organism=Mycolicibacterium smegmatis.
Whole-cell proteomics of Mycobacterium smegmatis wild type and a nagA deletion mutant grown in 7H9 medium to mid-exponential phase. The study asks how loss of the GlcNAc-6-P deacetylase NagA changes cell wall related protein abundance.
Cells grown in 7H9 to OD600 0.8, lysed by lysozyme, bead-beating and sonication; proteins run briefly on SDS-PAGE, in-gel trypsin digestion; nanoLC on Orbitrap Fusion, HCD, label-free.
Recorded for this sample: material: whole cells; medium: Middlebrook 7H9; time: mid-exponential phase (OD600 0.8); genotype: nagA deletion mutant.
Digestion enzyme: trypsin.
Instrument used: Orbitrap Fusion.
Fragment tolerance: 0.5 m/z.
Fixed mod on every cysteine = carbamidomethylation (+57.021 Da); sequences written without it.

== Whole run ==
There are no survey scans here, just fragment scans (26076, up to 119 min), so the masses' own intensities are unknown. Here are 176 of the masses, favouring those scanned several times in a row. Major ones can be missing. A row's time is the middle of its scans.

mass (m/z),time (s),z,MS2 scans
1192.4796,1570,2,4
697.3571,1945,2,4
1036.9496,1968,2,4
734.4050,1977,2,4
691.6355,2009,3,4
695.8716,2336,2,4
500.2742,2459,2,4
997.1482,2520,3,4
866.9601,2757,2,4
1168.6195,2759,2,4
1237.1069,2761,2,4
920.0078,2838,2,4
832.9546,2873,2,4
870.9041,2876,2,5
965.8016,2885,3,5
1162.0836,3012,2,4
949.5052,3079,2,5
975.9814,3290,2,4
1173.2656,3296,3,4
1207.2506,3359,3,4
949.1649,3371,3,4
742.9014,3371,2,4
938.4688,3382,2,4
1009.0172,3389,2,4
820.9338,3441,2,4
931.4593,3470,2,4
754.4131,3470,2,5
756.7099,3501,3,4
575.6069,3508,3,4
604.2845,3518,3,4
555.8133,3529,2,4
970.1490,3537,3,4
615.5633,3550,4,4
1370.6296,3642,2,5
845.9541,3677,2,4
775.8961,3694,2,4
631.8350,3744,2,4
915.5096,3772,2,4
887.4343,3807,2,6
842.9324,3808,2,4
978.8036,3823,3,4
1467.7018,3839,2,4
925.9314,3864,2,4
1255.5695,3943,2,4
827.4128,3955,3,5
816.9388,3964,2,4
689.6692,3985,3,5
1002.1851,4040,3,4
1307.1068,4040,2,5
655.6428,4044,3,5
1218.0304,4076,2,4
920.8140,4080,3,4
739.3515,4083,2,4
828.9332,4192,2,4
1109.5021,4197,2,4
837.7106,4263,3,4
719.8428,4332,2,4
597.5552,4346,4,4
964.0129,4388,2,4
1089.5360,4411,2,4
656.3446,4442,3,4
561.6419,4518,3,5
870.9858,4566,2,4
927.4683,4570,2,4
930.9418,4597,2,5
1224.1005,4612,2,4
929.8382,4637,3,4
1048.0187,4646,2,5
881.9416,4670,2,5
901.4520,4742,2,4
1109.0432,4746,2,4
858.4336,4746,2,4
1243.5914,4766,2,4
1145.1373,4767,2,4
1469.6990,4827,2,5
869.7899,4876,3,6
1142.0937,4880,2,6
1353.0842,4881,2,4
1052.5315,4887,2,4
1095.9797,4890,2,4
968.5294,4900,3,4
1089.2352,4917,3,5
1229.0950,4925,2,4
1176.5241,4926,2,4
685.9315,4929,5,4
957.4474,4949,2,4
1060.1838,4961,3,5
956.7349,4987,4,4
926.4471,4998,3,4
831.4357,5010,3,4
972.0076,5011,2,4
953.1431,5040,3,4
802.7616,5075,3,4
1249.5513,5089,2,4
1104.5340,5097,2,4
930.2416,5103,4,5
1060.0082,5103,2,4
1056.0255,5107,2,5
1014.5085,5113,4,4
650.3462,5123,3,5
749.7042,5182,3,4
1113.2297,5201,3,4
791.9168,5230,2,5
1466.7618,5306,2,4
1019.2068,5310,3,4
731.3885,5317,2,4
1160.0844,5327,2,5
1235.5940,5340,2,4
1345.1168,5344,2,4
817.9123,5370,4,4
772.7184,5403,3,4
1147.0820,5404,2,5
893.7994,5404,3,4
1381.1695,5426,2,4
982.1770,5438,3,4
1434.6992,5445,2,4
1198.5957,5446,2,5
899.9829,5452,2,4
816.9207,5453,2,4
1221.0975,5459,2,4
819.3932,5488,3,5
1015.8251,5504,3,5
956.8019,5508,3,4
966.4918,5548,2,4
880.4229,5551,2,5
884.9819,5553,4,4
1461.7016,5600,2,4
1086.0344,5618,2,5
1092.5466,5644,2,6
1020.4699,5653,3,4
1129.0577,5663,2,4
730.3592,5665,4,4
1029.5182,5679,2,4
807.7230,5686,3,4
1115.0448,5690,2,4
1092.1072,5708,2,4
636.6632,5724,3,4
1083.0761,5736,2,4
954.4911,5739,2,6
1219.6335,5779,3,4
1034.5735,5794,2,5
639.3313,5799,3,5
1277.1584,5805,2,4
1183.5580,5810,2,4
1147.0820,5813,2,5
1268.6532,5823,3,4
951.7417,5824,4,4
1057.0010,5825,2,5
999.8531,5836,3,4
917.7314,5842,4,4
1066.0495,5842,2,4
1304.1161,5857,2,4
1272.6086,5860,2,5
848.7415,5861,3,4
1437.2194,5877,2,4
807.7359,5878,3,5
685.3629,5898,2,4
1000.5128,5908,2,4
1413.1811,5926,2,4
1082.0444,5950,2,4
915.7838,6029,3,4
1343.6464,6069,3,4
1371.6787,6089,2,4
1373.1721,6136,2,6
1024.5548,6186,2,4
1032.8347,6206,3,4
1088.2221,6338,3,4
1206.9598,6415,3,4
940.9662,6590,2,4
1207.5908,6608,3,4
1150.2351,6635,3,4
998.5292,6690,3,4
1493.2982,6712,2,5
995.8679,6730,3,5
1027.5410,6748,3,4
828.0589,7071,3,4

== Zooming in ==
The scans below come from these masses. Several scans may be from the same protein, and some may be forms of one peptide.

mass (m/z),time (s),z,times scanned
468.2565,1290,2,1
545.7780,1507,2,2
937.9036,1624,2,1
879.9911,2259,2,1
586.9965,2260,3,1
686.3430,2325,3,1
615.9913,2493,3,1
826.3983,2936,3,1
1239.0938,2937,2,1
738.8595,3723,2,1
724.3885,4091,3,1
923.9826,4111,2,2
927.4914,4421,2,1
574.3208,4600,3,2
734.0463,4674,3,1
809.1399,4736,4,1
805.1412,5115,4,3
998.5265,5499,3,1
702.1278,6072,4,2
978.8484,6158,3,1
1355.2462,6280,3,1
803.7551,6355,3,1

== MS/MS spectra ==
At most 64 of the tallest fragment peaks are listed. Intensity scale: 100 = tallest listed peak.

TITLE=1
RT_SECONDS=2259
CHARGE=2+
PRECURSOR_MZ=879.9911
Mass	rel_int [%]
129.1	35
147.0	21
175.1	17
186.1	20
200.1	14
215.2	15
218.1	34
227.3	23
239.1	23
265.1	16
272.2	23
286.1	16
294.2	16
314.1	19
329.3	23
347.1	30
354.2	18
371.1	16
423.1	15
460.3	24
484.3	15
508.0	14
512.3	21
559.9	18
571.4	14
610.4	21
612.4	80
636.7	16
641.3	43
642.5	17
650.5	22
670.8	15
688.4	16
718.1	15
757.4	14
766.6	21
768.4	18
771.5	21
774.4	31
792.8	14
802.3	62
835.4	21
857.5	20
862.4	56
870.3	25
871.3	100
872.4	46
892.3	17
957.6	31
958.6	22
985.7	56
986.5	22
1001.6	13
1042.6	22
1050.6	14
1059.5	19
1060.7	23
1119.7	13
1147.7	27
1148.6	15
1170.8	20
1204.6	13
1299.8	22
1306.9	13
Candidates, best first: {"VRDLQPYIGKEIEAK": "almost certain, 99%"}
Fragment assignments:
871.3	parent-H2O++
612.4	b5
985.7	b8
129.1	y1-H2O
218.1	y2
774.4	y7
347.1	y3
1147.7	y10
460.3	y4
329.3	y3-H2O
239.1	b2-NH3
986.5	b8 isotope
1299.8	b11
1042.6	b9
147.0	y1
1170.8	b10
354.2	b3-NH3
371.1	b3
484.3	b4
1148.6	y10 isotope
1050.6	y9
571.4	y5-H2O
200.1	y2-H2O
757.4	y7-NH3

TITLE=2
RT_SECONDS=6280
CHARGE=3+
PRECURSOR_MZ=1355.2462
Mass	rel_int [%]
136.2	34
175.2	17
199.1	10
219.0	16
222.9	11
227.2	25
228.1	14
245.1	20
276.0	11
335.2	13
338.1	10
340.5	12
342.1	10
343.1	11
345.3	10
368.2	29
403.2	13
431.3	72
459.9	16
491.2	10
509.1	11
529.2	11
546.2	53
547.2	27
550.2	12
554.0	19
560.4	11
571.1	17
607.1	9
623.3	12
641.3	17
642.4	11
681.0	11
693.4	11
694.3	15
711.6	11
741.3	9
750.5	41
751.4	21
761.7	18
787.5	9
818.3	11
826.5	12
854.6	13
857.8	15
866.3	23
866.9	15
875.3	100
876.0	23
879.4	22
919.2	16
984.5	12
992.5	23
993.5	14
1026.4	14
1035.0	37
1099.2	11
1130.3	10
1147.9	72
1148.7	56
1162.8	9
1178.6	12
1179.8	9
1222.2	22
Candidates, best first: {"YGM[Oxidation]ADSYDEQGNYIFPEGFDPETNEWLEGFDKQR": "almost certain, 99%"}
Fragment assignments:
875.3	y14++
431.3	y3
1147.9	y19++
546.2	y4
750.5	y6
136.2	Imm-Y
368.2	b3
992.5	y8
879.4	y7
751.4	y6 isotope
554.0	b5
641.3	b6
175.2	y1
919.2	b8
993.5	y8 isotope
826.5	y13++
623.3	b6-H2O
1178.6	y9
529.2	y4-NH3
711.6	y11++
693.4	y5
1099.2	y18++
1179.8	y9 isotope

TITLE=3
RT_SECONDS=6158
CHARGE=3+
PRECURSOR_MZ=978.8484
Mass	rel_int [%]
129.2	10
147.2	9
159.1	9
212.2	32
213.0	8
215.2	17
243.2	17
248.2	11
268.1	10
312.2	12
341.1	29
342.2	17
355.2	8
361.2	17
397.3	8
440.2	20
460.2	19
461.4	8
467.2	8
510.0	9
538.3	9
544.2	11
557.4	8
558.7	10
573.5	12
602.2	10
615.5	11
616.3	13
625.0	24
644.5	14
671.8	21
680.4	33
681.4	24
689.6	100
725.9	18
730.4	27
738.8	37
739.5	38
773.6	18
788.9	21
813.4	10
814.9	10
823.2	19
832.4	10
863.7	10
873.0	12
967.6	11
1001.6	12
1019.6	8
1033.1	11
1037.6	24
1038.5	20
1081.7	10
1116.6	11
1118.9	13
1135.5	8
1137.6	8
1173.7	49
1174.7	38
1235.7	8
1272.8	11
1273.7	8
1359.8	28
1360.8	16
Candidates, best first: {"ELSIKHDVDPNEVVSVGDEVEALVLTK": "almost certain, 99%"}
Fragment assignments:
689.6	b12++
1173.7	y11
1174.7	y11 isotope
738.8	b13++
680.4	y13++
1359.8	y13
625.0	b11++
1037.6	b9
1038.5	b9 isotope
460.2	y4
773.6	y7
215.2	a2
243.2	b2
361.2	y3
1360.8	y13 isotope
644.5	y6
573.5	y5
1001.6	y9
312.2	b3-H2O
1116.6	y10
967.6	b18++
248.2	y2
1272.8	y12
1081.7	b20++
832.4	b15++
129.2	y1-H2O
147.2	y1
1273.7	y12 isotope
1019.6	b9-H2O

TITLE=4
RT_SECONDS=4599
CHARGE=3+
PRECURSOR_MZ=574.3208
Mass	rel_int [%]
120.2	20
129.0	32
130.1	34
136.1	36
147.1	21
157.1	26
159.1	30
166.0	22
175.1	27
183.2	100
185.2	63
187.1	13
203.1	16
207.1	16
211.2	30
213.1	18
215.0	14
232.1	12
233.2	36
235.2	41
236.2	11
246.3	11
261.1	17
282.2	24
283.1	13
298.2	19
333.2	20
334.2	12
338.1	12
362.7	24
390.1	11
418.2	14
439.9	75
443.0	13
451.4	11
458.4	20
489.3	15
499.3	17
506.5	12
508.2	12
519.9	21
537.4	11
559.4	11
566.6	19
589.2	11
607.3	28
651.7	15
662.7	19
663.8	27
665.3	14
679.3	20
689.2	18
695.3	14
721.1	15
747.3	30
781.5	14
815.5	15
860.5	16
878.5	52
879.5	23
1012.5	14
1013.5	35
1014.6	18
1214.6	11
Candidates, best first: {"PIAILSEHIDLADSVK": "almost certain, 99%"}
Fragment assignments:
183.2	a2
130.1	y1-NH3
129.0	y1-H2O
747.3	y7
211.2	b2
607.3	y11++
663.8	y12++
282.2	b3
147.1	y1
333.2	y3
499.3	y9++
860.5	y8
695.3	b13++
443.0	y12+++
508.2	b5
246.3	y2

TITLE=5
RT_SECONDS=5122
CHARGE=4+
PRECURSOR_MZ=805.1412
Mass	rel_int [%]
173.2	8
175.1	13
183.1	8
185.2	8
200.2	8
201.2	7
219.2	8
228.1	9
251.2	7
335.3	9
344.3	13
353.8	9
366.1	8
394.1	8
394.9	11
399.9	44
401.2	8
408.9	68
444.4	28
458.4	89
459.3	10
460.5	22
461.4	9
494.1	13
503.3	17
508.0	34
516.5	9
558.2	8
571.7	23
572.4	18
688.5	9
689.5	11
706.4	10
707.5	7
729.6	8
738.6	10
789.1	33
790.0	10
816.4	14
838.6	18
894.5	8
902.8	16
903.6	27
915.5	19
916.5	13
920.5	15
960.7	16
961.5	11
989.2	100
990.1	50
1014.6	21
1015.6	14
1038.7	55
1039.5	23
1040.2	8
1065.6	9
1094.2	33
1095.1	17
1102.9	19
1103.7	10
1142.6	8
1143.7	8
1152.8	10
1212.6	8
Candidates, best first: {"HIDHPSEVVQVGDEVTVEVLDVDMDRER": "almost certain, 99%"}
Fragment assignments:
989.2	y17++
458.4	b8++
408.9	b7++
1038.7	y18++
508.0	b9++
789.1	y13++
1014.6	b9
1102.9	y19++
915.5	b8
838.6	y14++
503.3	b4
960.7	y16++
920.5	y7
816.4	b7
1015.6	b9 isotope
916.5	b8 isotope
344.3	b6++
175.1	y1
738.6	y12++
706.4	y5
353.8	y5++
366.1	b3
1142.6	b10
251.2	b2

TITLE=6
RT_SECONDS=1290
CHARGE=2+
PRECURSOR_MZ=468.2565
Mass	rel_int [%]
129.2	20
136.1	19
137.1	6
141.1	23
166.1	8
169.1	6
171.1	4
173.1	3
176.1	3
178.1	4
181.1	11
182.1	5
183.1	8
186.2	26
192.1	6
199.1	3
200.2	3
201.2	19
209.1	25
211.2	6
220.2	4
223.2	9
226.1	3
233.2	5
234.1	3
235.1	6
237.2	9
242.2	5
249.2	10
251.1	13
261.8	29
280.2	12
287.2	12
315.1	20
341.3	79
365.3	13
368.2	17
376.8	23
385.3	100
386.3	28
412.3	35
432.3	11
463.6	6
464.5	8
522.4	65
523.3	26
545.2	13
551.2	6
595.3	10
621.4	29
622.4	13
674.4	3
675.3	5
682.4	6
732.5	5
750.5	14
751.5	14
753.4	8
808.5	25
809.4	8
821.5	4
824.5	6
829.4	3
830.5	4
Candidates, best first: {"GGAEVHPLR": "almost certain, 99%"}
Fragment assignments:
385.3	y3
522.4	y4
261.8	y4++
621.4	y5
386.3	y3 isotope
523.3	y4 isotope
186.2	b3
315.1	b4
368.2	y3-NH3
750.5	y6
622.4	y5 isotope
287.2	a4
551.2	b6
732.5	y6-H2O
821.5	y7

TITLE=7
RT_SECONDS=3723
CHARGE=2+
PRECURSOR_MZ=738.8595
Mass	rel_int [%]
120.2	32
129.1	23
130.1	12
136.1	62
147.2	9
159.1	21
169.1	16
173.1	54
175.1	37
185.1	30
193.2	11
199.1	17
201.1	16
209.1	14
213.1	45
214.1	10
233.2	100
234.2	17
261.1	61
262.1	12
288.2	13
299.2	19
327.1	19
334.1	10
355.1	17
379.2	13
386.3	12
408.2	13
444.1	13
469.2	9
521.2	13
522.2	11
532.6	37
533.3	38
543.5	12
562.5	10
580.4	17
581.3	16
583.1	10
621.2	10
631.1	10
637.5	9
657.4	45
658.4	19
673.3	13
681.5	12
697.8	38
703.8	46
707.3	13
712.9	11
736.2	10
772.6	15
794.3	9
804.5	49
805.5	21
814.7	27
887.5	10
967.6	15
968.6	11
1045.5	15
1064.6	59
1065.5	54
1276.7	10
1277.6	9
Candidates, best first: {"TVPDPYFGGVGPDR": "almost certain, 99%"}
Fragment assignments:
136.1	Imm-Y
1064.6	y10
173.1	a2
804.5	y8
657.4	y7
175.1	y1
532.6	y10++
120.2	Imm-F
805.5	y8 isotope
658.4	y7 isotope
201.1	b2
967.6	y9
444.1	y4
673.3	b6
543.5	y5
968.6	y9 isotope
1276.7	y12
1277.6	y12 isotope

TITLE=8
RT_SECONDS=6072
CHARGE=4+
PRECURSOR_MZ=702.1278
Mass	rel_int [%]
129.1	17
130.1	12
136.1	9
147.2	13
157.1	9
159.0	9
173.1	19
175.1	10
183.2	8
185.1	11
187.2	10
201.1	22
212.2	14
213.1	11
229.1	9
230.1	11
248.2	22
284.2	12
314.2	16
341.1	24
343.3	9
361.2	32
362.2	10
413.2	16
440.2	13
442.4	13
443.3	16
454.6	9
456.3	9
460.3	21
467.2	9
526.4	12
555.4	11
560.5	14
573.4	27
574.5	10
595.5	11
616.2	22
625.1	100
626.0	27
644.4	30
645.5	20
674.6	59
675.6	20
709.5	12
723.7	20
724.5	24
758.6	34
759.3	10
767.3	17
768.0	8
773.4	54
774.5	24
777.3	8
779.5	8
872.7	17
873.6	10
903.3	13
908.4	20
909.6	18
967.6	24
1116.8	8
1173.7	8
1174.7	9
Relative to scan 3, this peptide measures about 129.04 Da lighter. Shared peaks include scan 3's y1, y2, y3, y4, y5, y6 and y7. Moved by the same mass, divided by the ion's charge: that scan's b9 to 908.4 (b8 here), b11++ to 560.5 (b10++ here), b12++ to 625.1 (b11++ here), b13++ to 674.6 (b12++ here), b18++ to 903.3 (b17++ here).
Candidates, best first: {"LSIKHDVDPNEVVSVGDEVEALVLTK": "almost certain, 99%"}
Fragment assignments:
625.1	b11++
674.6	b12++
773.4	y7
758.6	b14-H2O++
361.2	y3
644.4	y6
573.4	y5
774.5	y7 isotope
967.6	b18++
248.2	y2
201.1	b2
460.3	y4
908.4	b8
173.1	a2
767.3	b14++
314.2	b3
443.3	y4-NH3
560.5	b10++
903.3	b17++
442.4	b4 or y4-H2O
147.2	y1
555.4	y5-H2O
230.1	y2-H2O
574.5	y5 isotope
362.2	y3 isotope
343.3	y3-H2O
183.2	b2-H2O
779.5	y15++

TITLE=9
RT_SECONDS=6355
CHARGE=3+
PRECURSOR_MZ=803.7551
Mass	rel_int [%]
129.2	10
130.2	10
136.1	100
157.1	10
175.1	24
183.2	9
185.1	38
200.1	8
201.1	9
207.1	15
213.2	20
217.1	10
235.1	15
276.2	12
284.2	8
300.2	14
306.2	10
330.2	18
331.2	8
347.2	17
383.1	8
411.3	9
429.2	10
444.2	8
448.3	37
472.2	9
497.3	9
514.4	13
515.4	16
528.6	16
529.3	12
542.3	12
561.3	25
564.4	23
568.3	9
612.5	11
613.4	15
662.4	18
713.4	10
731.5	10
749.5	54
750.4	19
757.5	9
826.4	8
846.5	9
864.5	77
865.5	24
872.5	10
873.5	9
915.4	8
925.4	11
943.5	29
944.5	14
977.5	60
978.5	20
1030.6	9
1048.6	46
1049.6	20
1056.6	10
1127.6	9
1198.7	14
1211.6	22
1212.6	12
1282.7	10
Candidates, best first: {"VLSELASGDAIAAYALDSTLTATR": "almost certain, 99%"}
Fragment assignments:
136.1	Imm-Y
864.5	y8
977.5	y9
749.5	y7
1048.6	y10
185.1	a2
448.3	y4
943.5	b10
561.3	y5
865.5	y8 isotope
175.1	y1
564.4	b12++
1211.6	y11
978.5	y9 isotope
213.2	b2
1049.6	y10 isotope
750.4	y7 isotope
330.2	y3-NH3
662.4	y6
347.2	y3
613.4	b6
300.2	b3
944.5	b10 isotope
1198.7	b13
542.3	b5
1212.6	y11 isotope
276.2	y2
872.5	b9
731.5	y7-H2O
1282.7	y12
157.1	y1-H2O
429.2	b4
1056.6	b11
757.5	b8
846.5	y8-H2O or y17-H2O++
1127.6	b12
1030.6	y10-H2O
411.3	b4-H2O

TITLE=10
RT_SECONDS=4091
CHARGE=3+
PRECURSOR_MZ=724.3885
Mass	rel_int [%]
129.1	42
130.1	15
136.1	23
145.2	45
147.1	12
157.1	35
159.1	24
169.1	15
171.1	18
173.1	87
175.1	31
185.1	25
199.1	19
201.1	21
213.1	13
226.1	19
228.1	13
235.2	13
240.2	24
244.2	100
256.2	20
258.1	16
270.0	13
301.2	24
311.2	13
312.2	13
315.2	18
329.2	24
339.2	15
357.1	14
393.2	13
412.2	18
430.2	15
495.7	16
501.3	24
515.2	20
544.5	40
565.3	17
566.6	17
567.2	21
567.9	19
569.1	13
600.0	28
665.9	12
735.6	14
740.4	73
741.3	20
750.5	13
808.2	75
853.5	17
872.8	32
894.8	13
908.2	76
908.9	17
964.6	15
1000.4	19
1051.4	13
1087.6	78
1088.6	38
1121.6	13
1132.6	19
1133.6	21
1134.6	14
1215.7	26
Candidates, best first: {"TAAIAEGGWVQPHLPKPWGR": "almost certain, 99%"}
Fragment assignments:
244.2	b3
173.1	b2
1087.6	y9
908.2	y16++
808.2	y14++
740.4	y6
145.2	a2
544.5	y9++
1088.6	y9 isotope
157.1	y1-H2O
872.8	y15++
175.1	y1
1215.7	y10
329.2	a4
159.1	Imm-W
501.3	y12+++
515.2	y4
741.3	y6 isotope
226.1	b3-H2O
1000.4	y18++
853.5	y7
258.1	y4++
964.6	y17++
339.2	b4-H2O
357.1	b4

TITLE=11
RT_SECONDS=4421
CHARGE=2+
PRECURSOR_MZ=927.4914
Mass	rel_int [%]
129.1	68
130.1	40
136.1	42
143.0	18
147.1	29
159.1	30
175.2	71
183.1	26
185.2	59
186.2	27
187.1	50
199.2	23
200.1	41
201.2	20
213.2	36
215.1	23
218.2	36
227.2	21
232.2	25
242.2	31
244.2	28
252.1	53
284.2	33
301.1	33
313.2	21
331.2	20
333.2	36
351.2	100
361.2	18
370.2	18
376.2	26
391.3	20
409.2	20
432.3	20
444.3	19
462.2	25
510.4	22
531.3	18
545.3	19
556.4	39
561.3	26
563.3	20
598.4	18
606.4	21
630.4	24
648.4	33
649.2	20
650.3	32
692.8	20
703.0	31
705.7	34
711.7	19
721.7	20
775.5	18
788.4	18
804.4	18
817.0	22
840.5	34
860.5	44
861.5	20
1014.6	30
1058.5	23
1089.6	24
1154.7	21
Candidates, best first: {"HNVPLSPDPGPPLTLQAT": "highly likely, 90%"}
Fragment assignments:
351.2	b3
252.1	b2
860.5	b8
556.4	b11++
333.2	b3-H2O
840.5	y8
648.4	b6
1014.6	b10
561.3	b5
630.4	b6-H2O
861.5	b8 isotope
432.3	y4

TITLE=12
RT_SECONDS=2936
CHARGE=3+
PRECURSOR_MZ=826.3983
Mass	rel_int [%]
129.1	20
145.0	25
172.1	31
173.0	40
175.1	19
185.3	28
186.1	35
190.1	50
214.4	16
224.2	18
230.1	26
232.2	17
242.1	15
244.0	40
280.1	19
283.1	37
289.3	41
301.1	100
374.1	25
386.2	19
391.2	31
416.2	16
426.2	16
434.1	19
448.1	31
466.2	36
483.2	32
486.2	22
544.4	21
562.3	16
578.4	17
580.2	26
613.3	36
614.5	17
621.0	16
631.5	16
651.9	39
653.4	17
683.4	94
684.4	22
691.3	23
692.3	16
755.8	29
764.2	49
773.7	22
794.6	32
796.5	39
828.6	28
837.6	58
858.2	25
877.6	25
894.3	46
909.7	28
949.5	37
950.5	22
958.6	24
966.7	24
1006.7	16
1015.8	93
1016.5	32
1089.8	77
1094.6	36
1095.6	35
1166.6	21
Candidates, best first: {"DGQFDQIEQNHAGQLIAEGHAAK": "almost certain, 99%"}
Fragment assignments:
301.1	b3
683.4	y7
1015.8	y19++
837.6	y16++
894.3	y17++
289.3	y3
173.0	b2
796.5	y8
651.9	y13++
283.1	b3-H2O
1094.6	y11
483.2	y5
448.1	b4
828.6	y16-H2O++
691.3	b6
684.4	y7 isotope
129.1	y1-H2O
426.2	y4
1006.7	y19-H2O++
242.1	y5++

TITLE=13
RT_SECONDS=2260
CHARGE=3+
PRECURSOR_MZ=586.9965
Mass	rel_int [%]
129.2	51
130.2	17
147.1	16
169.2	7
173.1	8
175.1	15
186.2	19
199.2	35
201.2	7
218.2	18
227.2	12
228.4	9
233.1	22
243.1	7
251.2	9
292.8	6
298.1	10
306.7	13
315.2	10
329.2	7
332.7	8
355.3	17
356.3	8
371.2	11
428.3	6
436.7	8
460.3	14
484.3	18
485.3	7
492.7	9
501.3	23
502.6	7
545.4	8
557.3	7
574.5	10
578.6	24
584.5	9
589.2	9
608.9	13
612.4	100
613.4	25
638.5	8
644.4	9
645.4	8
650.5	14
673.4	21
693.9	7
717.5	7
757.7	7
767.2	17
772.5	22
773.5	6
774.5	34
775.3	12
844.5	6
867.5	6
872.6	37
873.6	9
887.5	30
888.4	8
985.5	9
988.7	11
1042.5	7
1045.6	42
Same neutral mass as scan 1, in a different charge state and at about the same time. Recurring here: scan 1's b4, b5, b8, b9, y1, y2, y4 and y7.
Candidates, best first: {"VRDLQPYIGKEIEAK": "almost certain, 99%"}
Fragment assignments:
612.4	b5
872.6	b7
774.5	y7
887.5	y8
613.4	b5 isotope
186.2	b3++
484.3	b4
218.2	y2
355.3	b6++
147.1	y1
650.5	b11++
460.3	y4
306.7	b5++
775.3	y7 isotope
371.2	b3
574.5	y10++
985.5	b8
873.6	b7 isotope
589.2	y5
436.7	b7++
638.5	y11++
888.4	y8 isotope
485.3	b4 isotope
329.2	y3-H2O
201.2	y2-NH3
717.5	y6
1042.5	b9

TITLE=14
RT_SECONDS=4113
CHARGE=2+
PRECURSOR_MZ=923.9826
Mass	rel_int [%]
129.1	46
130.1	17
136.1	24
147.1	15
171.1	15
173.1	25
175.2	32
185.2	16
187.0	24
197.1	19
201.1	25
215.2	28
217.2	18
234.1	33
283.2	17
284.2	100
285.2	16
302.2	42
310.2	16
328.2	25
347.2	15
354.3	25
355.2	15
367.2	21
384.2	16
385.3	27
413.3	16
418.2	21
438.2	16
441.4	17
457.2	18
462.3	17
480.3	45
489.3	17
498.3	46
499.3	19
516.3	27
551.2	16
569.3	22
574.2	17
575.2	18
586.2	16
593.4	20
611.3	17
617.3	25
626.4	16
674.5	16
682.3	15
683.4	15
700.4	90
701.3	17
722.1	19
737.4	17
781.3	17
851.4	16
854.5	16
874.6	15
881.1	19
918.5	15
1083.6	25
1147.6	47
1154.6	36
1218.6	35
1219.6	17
Candidates, best first: {"STLLTLAGGDAM[Oxidation]PNAAISK": "almost certain, 99%"}
Fragment assignments:
284.2	b3-H2O
700.4	y7 or b7
1147.6	y12
498.3	b5-H2O
129.1	y1-H2O
302.2	b3
1218.6	y13
234.1	y2
516.3	b5
418.2	y4
499.3	b5-H2O isotope
1219.6	y13 isotope
574.2	y12++
489.3	y5
682.3	y7-H2O or b7-H2O
171.1	b2-H2O
347.2	y3
147.1	y1
918.5	y9

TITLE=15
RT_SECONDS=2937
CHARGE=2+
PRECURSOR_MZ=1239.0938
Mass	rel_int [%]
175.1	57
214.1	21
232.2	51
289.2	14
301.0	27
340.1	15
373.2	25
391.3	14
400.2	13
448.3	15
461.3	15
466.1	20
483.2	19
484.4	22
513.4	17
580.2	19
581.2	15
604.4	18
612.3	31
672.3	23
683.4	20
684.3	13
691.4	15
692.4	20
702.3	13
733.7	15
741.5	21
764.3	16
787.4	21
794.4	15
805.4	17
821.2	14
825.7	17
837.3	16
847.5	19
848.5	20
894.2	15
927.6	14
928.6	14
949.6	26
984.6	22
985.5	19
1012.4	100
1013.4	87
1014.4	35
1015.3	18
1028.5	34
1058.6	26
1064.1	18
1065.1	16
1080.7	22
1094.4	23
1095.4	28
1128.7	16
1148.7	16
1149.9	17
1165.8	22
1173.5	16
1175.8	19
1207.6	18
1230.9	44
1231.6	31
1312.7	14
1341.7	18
Same neutral mass as scan 12, in a different charge state and at about the same time. The peaks in common include that scan's b3, b4, b6, y3, y5, y7, y11 and y17++.
Candidates, best first: {"DGQFDQIEQNHAGQLIAEGHAAK": "almost certain, 99%"}
Fragment assignments:
1230.9	parent-NH3++
612.3	y6
301.0	b3
1094.4	y11
1165.8	y12
787.4	b7-NH3
466.1	y5-NH3
683.4	y7
483.2	y5
448.3	b4
894.2	y17++
691.4	b6
1312.7	b11
289.2	y3

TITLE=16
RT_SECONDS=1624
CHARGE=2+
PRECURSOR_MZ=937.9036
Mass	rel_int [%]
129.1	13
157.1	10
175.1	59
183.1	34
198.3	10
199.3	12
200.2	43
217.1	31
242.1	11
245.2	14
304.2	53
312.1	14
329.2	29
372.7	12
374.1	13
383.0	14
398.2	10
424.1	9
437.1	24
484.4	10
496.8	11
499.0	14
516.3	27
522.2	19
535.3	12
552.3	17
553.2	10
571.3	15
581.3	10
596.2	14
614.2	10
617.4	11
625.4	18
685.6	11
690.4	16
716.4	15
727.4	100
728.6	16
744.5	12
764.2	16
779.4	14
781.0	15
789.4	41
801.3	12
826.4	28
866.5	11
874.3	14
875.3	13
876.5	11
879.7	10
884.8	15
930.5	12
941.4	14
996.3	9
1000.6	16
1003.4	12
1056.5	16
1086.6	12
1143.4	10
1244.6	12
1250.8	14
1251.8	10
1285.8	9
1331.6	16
Candidates, best first: {"AQEAGSSTSDDVPNPDER": "almost certain, 99%"}
Fragment assignments:
727.4	y6
175.1	y1
304.2	y2
200.2	b2
183.1	b2-NH3
329.2	b3
826.4	y7
516.3	y4
1056.5	y9
1331.6	y12
941.4	y8
312.1	b3-NH3
801.3	b9-H2O
1244.6	y11
157.1	y1-H2O
614.2	b7-NH3
1143.4	y10

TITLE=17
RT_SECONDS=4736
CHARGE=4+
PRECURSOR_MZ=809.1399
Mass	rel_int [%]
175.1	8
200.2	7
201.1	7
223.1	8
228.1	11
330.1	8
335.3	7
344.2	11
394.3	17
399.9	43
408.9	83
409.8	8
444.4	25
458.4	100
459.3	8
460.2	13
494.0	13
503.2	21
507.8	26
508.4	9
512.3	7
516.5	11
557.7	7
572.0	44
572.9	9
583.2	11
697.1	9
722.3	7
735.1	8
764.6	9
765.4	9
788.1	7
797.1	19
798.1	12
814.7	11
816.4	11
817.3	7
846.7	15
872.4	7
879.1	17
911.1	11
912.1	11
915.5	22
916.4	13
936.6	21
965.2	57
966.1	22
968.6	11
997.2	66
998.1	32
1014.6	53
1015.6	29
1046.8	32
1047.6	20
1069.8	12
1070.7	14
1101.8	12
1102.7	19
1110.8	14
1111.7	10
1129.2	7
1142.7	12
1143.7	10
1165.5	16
Relative to scan 5, the neutral mass is about 15.99 Da heavier. Shared peaks include scan 5's b7, b7++, b8, b8++, b9, b9++, b10 and y1. Moved by the same mass, divided by the ion's charge: scan 5's y5 to 722.3, y7 to 936.6, y13++ to 797.1, y14++ to 846.7, y16++ to 968.6.
Candidates, best first: {"HIDHPSEVVQVGDEVTVEVLDVDM[Oxidation]DRER": "almost certain, 99%"}
Fragment assignments:
458.4	b8++
408.9	b7++
997.2	y17++
1014.6	b9
572.0	b10++
1046.8	y18++
1015.6	b9 isotope
507.8	b9++
915.5	b8
503.2	b4
936.6	y7
797.1	y13++
879.1	y23+++
846.7	y14++
1110.8	y19++
916.4	b8 isotope
460.2	y3
1142.7	b10
1101.8	y19-H2O++
911.1	y15++
816.4	b7
968.6	y16++
344.2	b6++
1143.7	b10 isotope
697.1	y11++
175.1	y1
223.1	a2
722.3	y5
872.4	b16++
817.3	b7 isotope

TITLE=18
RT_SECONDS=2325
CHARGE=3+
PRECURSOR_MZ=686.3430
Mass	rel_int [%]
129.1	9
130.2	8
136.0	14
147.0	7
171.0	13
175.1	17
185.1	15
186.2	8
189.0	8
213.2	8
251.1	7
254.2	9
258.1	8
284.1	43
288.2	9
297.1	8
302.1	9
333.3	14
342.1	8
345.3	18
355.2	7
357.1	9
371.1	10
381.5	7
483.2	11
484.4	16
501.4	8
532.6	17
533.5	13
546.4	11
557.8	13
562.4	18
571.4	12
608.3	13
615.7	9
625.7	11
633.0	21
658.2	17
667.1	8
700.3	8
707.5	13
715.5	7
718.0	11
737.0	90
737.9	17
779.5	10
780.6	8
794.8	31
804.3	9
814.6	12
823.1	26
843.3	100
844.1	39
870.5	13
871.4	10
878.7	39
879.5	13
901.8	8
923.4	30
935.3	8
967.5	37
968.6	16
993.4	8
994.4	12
Candidates, best first: {"STIAPDGTVTEEERPEGIR": "almost certain, 99%"}
Fragment assignments:
843.3	y15++
737.0	y13++
284.1	b3-H2O
878.7	y16++
967.5	y8-H2O
794.8	y14++
562.4	y15+++
345.3	y3
658.2	y11++
175.1	y1
968.6	y8-H2O isotope
171.0	b2-H2O
557.8	y9++
608.3	y10++
571.4	y5
288.2	y2
302.1	b3
935.3	y17++
189.0	b2
355.2	b4-H2O

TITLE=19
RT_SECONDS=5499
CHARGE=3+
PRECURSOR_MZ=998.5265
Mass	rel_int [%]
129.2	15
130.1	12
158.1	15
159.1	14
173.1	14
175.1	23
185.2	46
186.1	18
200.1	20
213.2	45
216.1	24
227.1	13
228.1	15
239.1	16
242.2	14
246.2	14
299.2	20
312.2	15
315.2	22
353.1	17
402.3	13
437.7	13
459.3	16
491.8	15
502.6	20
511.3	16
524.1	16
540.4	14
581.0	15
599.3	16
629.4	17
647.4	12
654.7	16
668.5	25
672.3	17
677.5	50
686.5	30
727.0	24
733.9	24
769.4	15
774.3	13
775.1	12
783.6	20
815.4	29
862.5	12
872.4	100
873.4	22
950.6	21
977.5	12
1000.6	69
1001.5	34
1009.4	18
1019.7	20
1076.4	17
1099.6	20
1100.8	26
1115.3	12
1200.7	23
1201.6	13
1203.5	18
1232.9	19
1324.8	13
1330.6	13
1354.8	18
Candidates, best first: {"VLDDSGSGLNRPAAVIVETVQGEGGLNVAR": "almost certain, 99%"}
Fragment assignments:
872.4	y9
1000.6	y10
677.5	b14++
185.2	a2
213.2	b2
1001.5	y10 isotope
686.5	y7
815.4	y8
668.5	y7-H2O or b14-H2O++
727.0	b15++
175.1	y1
1200.7	y12
315.2	y6++
873.4	y9 isotope
783.6	b16++
1099.6	y11
1232.9	y25++
629.4	y6
459.3	y4
158.1	y1-NH3
228.1	y2-H2O
173.1	y3++
246.2	y2
1201.6	y12 isotope

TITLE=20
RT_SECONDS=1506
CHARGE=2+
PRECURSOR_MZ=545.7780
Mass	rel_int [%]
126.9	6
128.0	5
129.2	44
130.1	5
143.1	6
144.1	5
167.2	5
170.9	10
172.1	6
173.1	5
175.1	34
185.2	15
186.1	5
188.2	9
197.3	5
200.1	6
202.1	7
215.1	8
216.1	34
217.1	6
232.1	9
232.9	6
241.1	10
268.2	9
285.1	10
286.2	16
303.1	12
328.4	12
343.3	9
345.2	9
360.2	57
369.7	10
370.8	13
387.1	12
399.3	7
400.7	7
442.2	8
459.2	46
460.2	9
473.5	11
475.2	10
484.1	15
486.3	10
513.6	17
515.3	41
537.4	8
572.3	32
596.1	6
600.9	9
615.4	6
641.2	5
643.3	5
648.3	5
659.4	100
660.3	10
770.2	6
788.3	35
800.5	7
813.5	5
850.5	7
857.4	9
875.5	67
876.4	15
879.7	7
Candidates, best first: {"TNSESIVGAGR": "almost certain, 99%"}
Fragment assignments:
659.4	y7
875.5	y9
360.2	y4
459.2	y5
788.3	y8 or b8
175.1	y1
216.1	b2
572.3	y6
286.2	y3-NH3 or b3-NH3
876.4	y9 isotope
303.1	y3 or b3
660.3	y7 isotope
285.1	b3-H2O or y3-H2O
460.2	y5 isotope
188.2	a2
857.4	y9-H2O
232.1	y2
215.1	y2-NH3
442.2	y5-NH3

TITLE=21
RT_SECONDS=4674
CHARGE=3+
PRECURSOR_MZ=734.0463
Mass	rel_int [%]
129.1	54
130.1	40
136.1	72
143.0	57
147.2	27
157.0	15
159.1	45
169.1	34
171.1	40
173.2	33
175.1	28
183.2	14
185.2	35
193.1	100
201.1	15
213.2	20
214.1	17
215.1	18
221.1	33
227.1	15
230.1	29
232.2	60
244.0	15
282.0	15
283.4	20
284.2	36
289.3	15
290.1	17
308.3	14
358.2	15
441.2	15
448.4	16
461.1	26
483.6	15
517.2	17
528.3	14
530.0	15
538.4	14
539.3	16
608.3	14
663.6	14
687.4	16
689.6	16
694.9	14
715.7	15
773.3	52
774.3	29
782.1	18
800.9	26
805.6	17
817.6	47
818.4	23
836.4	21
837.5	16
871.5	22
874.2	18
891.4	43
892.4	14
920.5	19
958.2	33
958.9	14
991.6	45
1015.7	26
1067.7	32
Candidates, best first: {"AVDPAIANAITDKFPEVGSER": "almost certain, 99%"}
Fragment assignments:
143.0	a2
773.3	y7
817.6	y15++
171.1	b2
958.2	y18++
774.3	y7 isotope
175.1	y1
1015.7	y19++
920.5	y8
874.2	y16++
782.1	y14++
689.6	y12++
157.0	y1-H2O

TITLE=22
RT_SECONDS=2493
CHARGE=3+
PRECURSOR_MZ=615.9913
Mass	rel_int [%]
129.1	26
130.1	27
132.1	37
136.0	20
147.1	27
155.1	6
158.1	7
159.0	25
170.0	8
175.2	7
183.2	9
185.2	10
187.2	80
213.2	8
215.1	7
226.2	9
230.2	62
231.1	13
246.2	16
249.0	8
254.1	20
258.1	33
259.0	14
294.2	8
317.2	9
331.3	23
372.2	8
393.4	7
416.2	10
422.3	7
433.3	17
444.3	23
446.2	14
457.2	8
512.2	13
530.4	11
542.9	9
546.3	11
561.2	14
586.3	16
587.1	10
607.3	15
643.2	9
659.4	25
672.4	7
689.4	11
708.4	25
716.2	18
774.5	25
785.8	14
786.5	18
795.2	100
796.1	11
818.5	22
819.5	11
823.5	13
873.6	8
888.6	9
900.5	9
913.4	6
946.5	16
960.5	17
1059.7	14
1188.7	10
Candidates, best first: {"AWGTIEELKEKDEAVK": "almost certain, 99%"}
Fragment assignments:
795.2	y14++
230.2	a2
258.1	b2
147.1	y1
130.1	y1-NH3
129.1	y1-H2O
659.4	y11++
159.0	Imm-W
818.5	y7
716.2	y12++
246.2	y2
946.5	y8
561.2	y5
1059.7	y9
446.2	y4
689.4	y6
530.4	y9++ or y14+++
819.5	y7 isotope
416.2	b4
1188.7	y10
900.5	b8
317.2	y3
643.2	b11++
672.4	y6-NH3
158.1	b3++

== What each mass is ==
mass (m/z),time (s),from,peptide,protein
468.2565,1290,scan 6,GGAEVHPLR,Cholesterol oxidase (A0QSU5)
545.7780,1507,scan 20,TNSESIVGAGR,Cholesterol oxidase (A0QSU5)
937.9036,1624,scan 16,AQEAGSSTSDDVPNPDER,pbpB
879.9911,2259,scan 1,VRDLQPYIGKEIEAK,rpsA
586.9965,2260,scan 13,VRDLQPYIGKEIEAK,rpsA
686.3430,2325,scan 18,STIAPDGTVTEEERPEGIR,pbpB
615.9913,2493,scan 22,AWGTIEELKEKDEAVK,rpsA
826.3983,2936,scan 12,DGQFDQIEQNHAGQLIAEGHAAK,fadE6
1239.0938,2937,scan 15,DGQFDQIEQNHAGQLIAEGHAAK,fadE6
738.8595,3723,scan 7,TVPDPYFGGVGPDR,Cholesterol oxidase (A0QSU5)
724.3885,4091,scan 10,TAAIAEGGWVQPHLPKPWGR,fadE6
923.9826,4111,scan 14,STLLTLAGGDAM[Oxidation]PNAAISK,fadE6
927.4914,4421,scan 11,HNVPLSPDPGPPLTLQAT,pbpB
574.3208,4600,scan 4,PIAILSEHIDLADSVK,fadE6
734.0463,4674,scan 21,AVDPAIANAITDKFPEVGSER,pbpB
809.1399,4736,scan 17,HIDHPSEVVQVGDEVTVEVLDVDM[Oxidation]DRER,rpsA
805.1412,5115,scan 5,HIDHPSEVVQVGDEVTVEVLDVDMDRER,rpsA
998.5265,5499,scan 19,VLDDSGSGLNRPAAVIVETVQGEGGLNVAR,ectB
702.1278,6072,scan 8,LSIKHDVDPNEVVSVGDEVEALVLTK,rpsA
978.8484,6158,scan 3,ELSIKHDVDPNEVVSVGDEVEALVLTK,rpsA
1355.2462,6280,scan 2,YGM[Oxidation]ADSYDEQGNYIFPEGFDPETNEWLEGFDKQR,rpsA
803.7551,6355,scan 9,VLSELASGDAIAAYALDSTLTATR,fadE6

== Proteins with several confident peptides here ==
- Scans 1, 2, 3, 5, 8, 13, 17 and 22: 6 peptides of Small ribosomal subunit protein bS1 (rpsA, A0QYY6). These scans cover residues 67-93, 112-127, 158-172, 244-271 and 378-411 of its 479 residues.
- Scans 4, 9, 10, 12, 14 and 15: 5 peptides of Acyl-CoA dehydrogenase FadE6 (fadE6, I7FDS5). These scans cover residues 2-17, 110-133, 399-418, 619-641 and 647-665 of its 734 residues.
- Scans 6, 7 and 20: 3 peptides of Cholesterol oxidase (MSMEG_1604, A0QSU5). These scans cover residues 175-188, 220-228 and 299-309 of its 578 residues.
- Scans 11, 16, 18 and 21: 4 peptides of Penicillin-binding protein PbpB (pbpB, A0R022). These scans cover residues 134-151, 188-208, 500-518 and 631-648 of its 648 residues.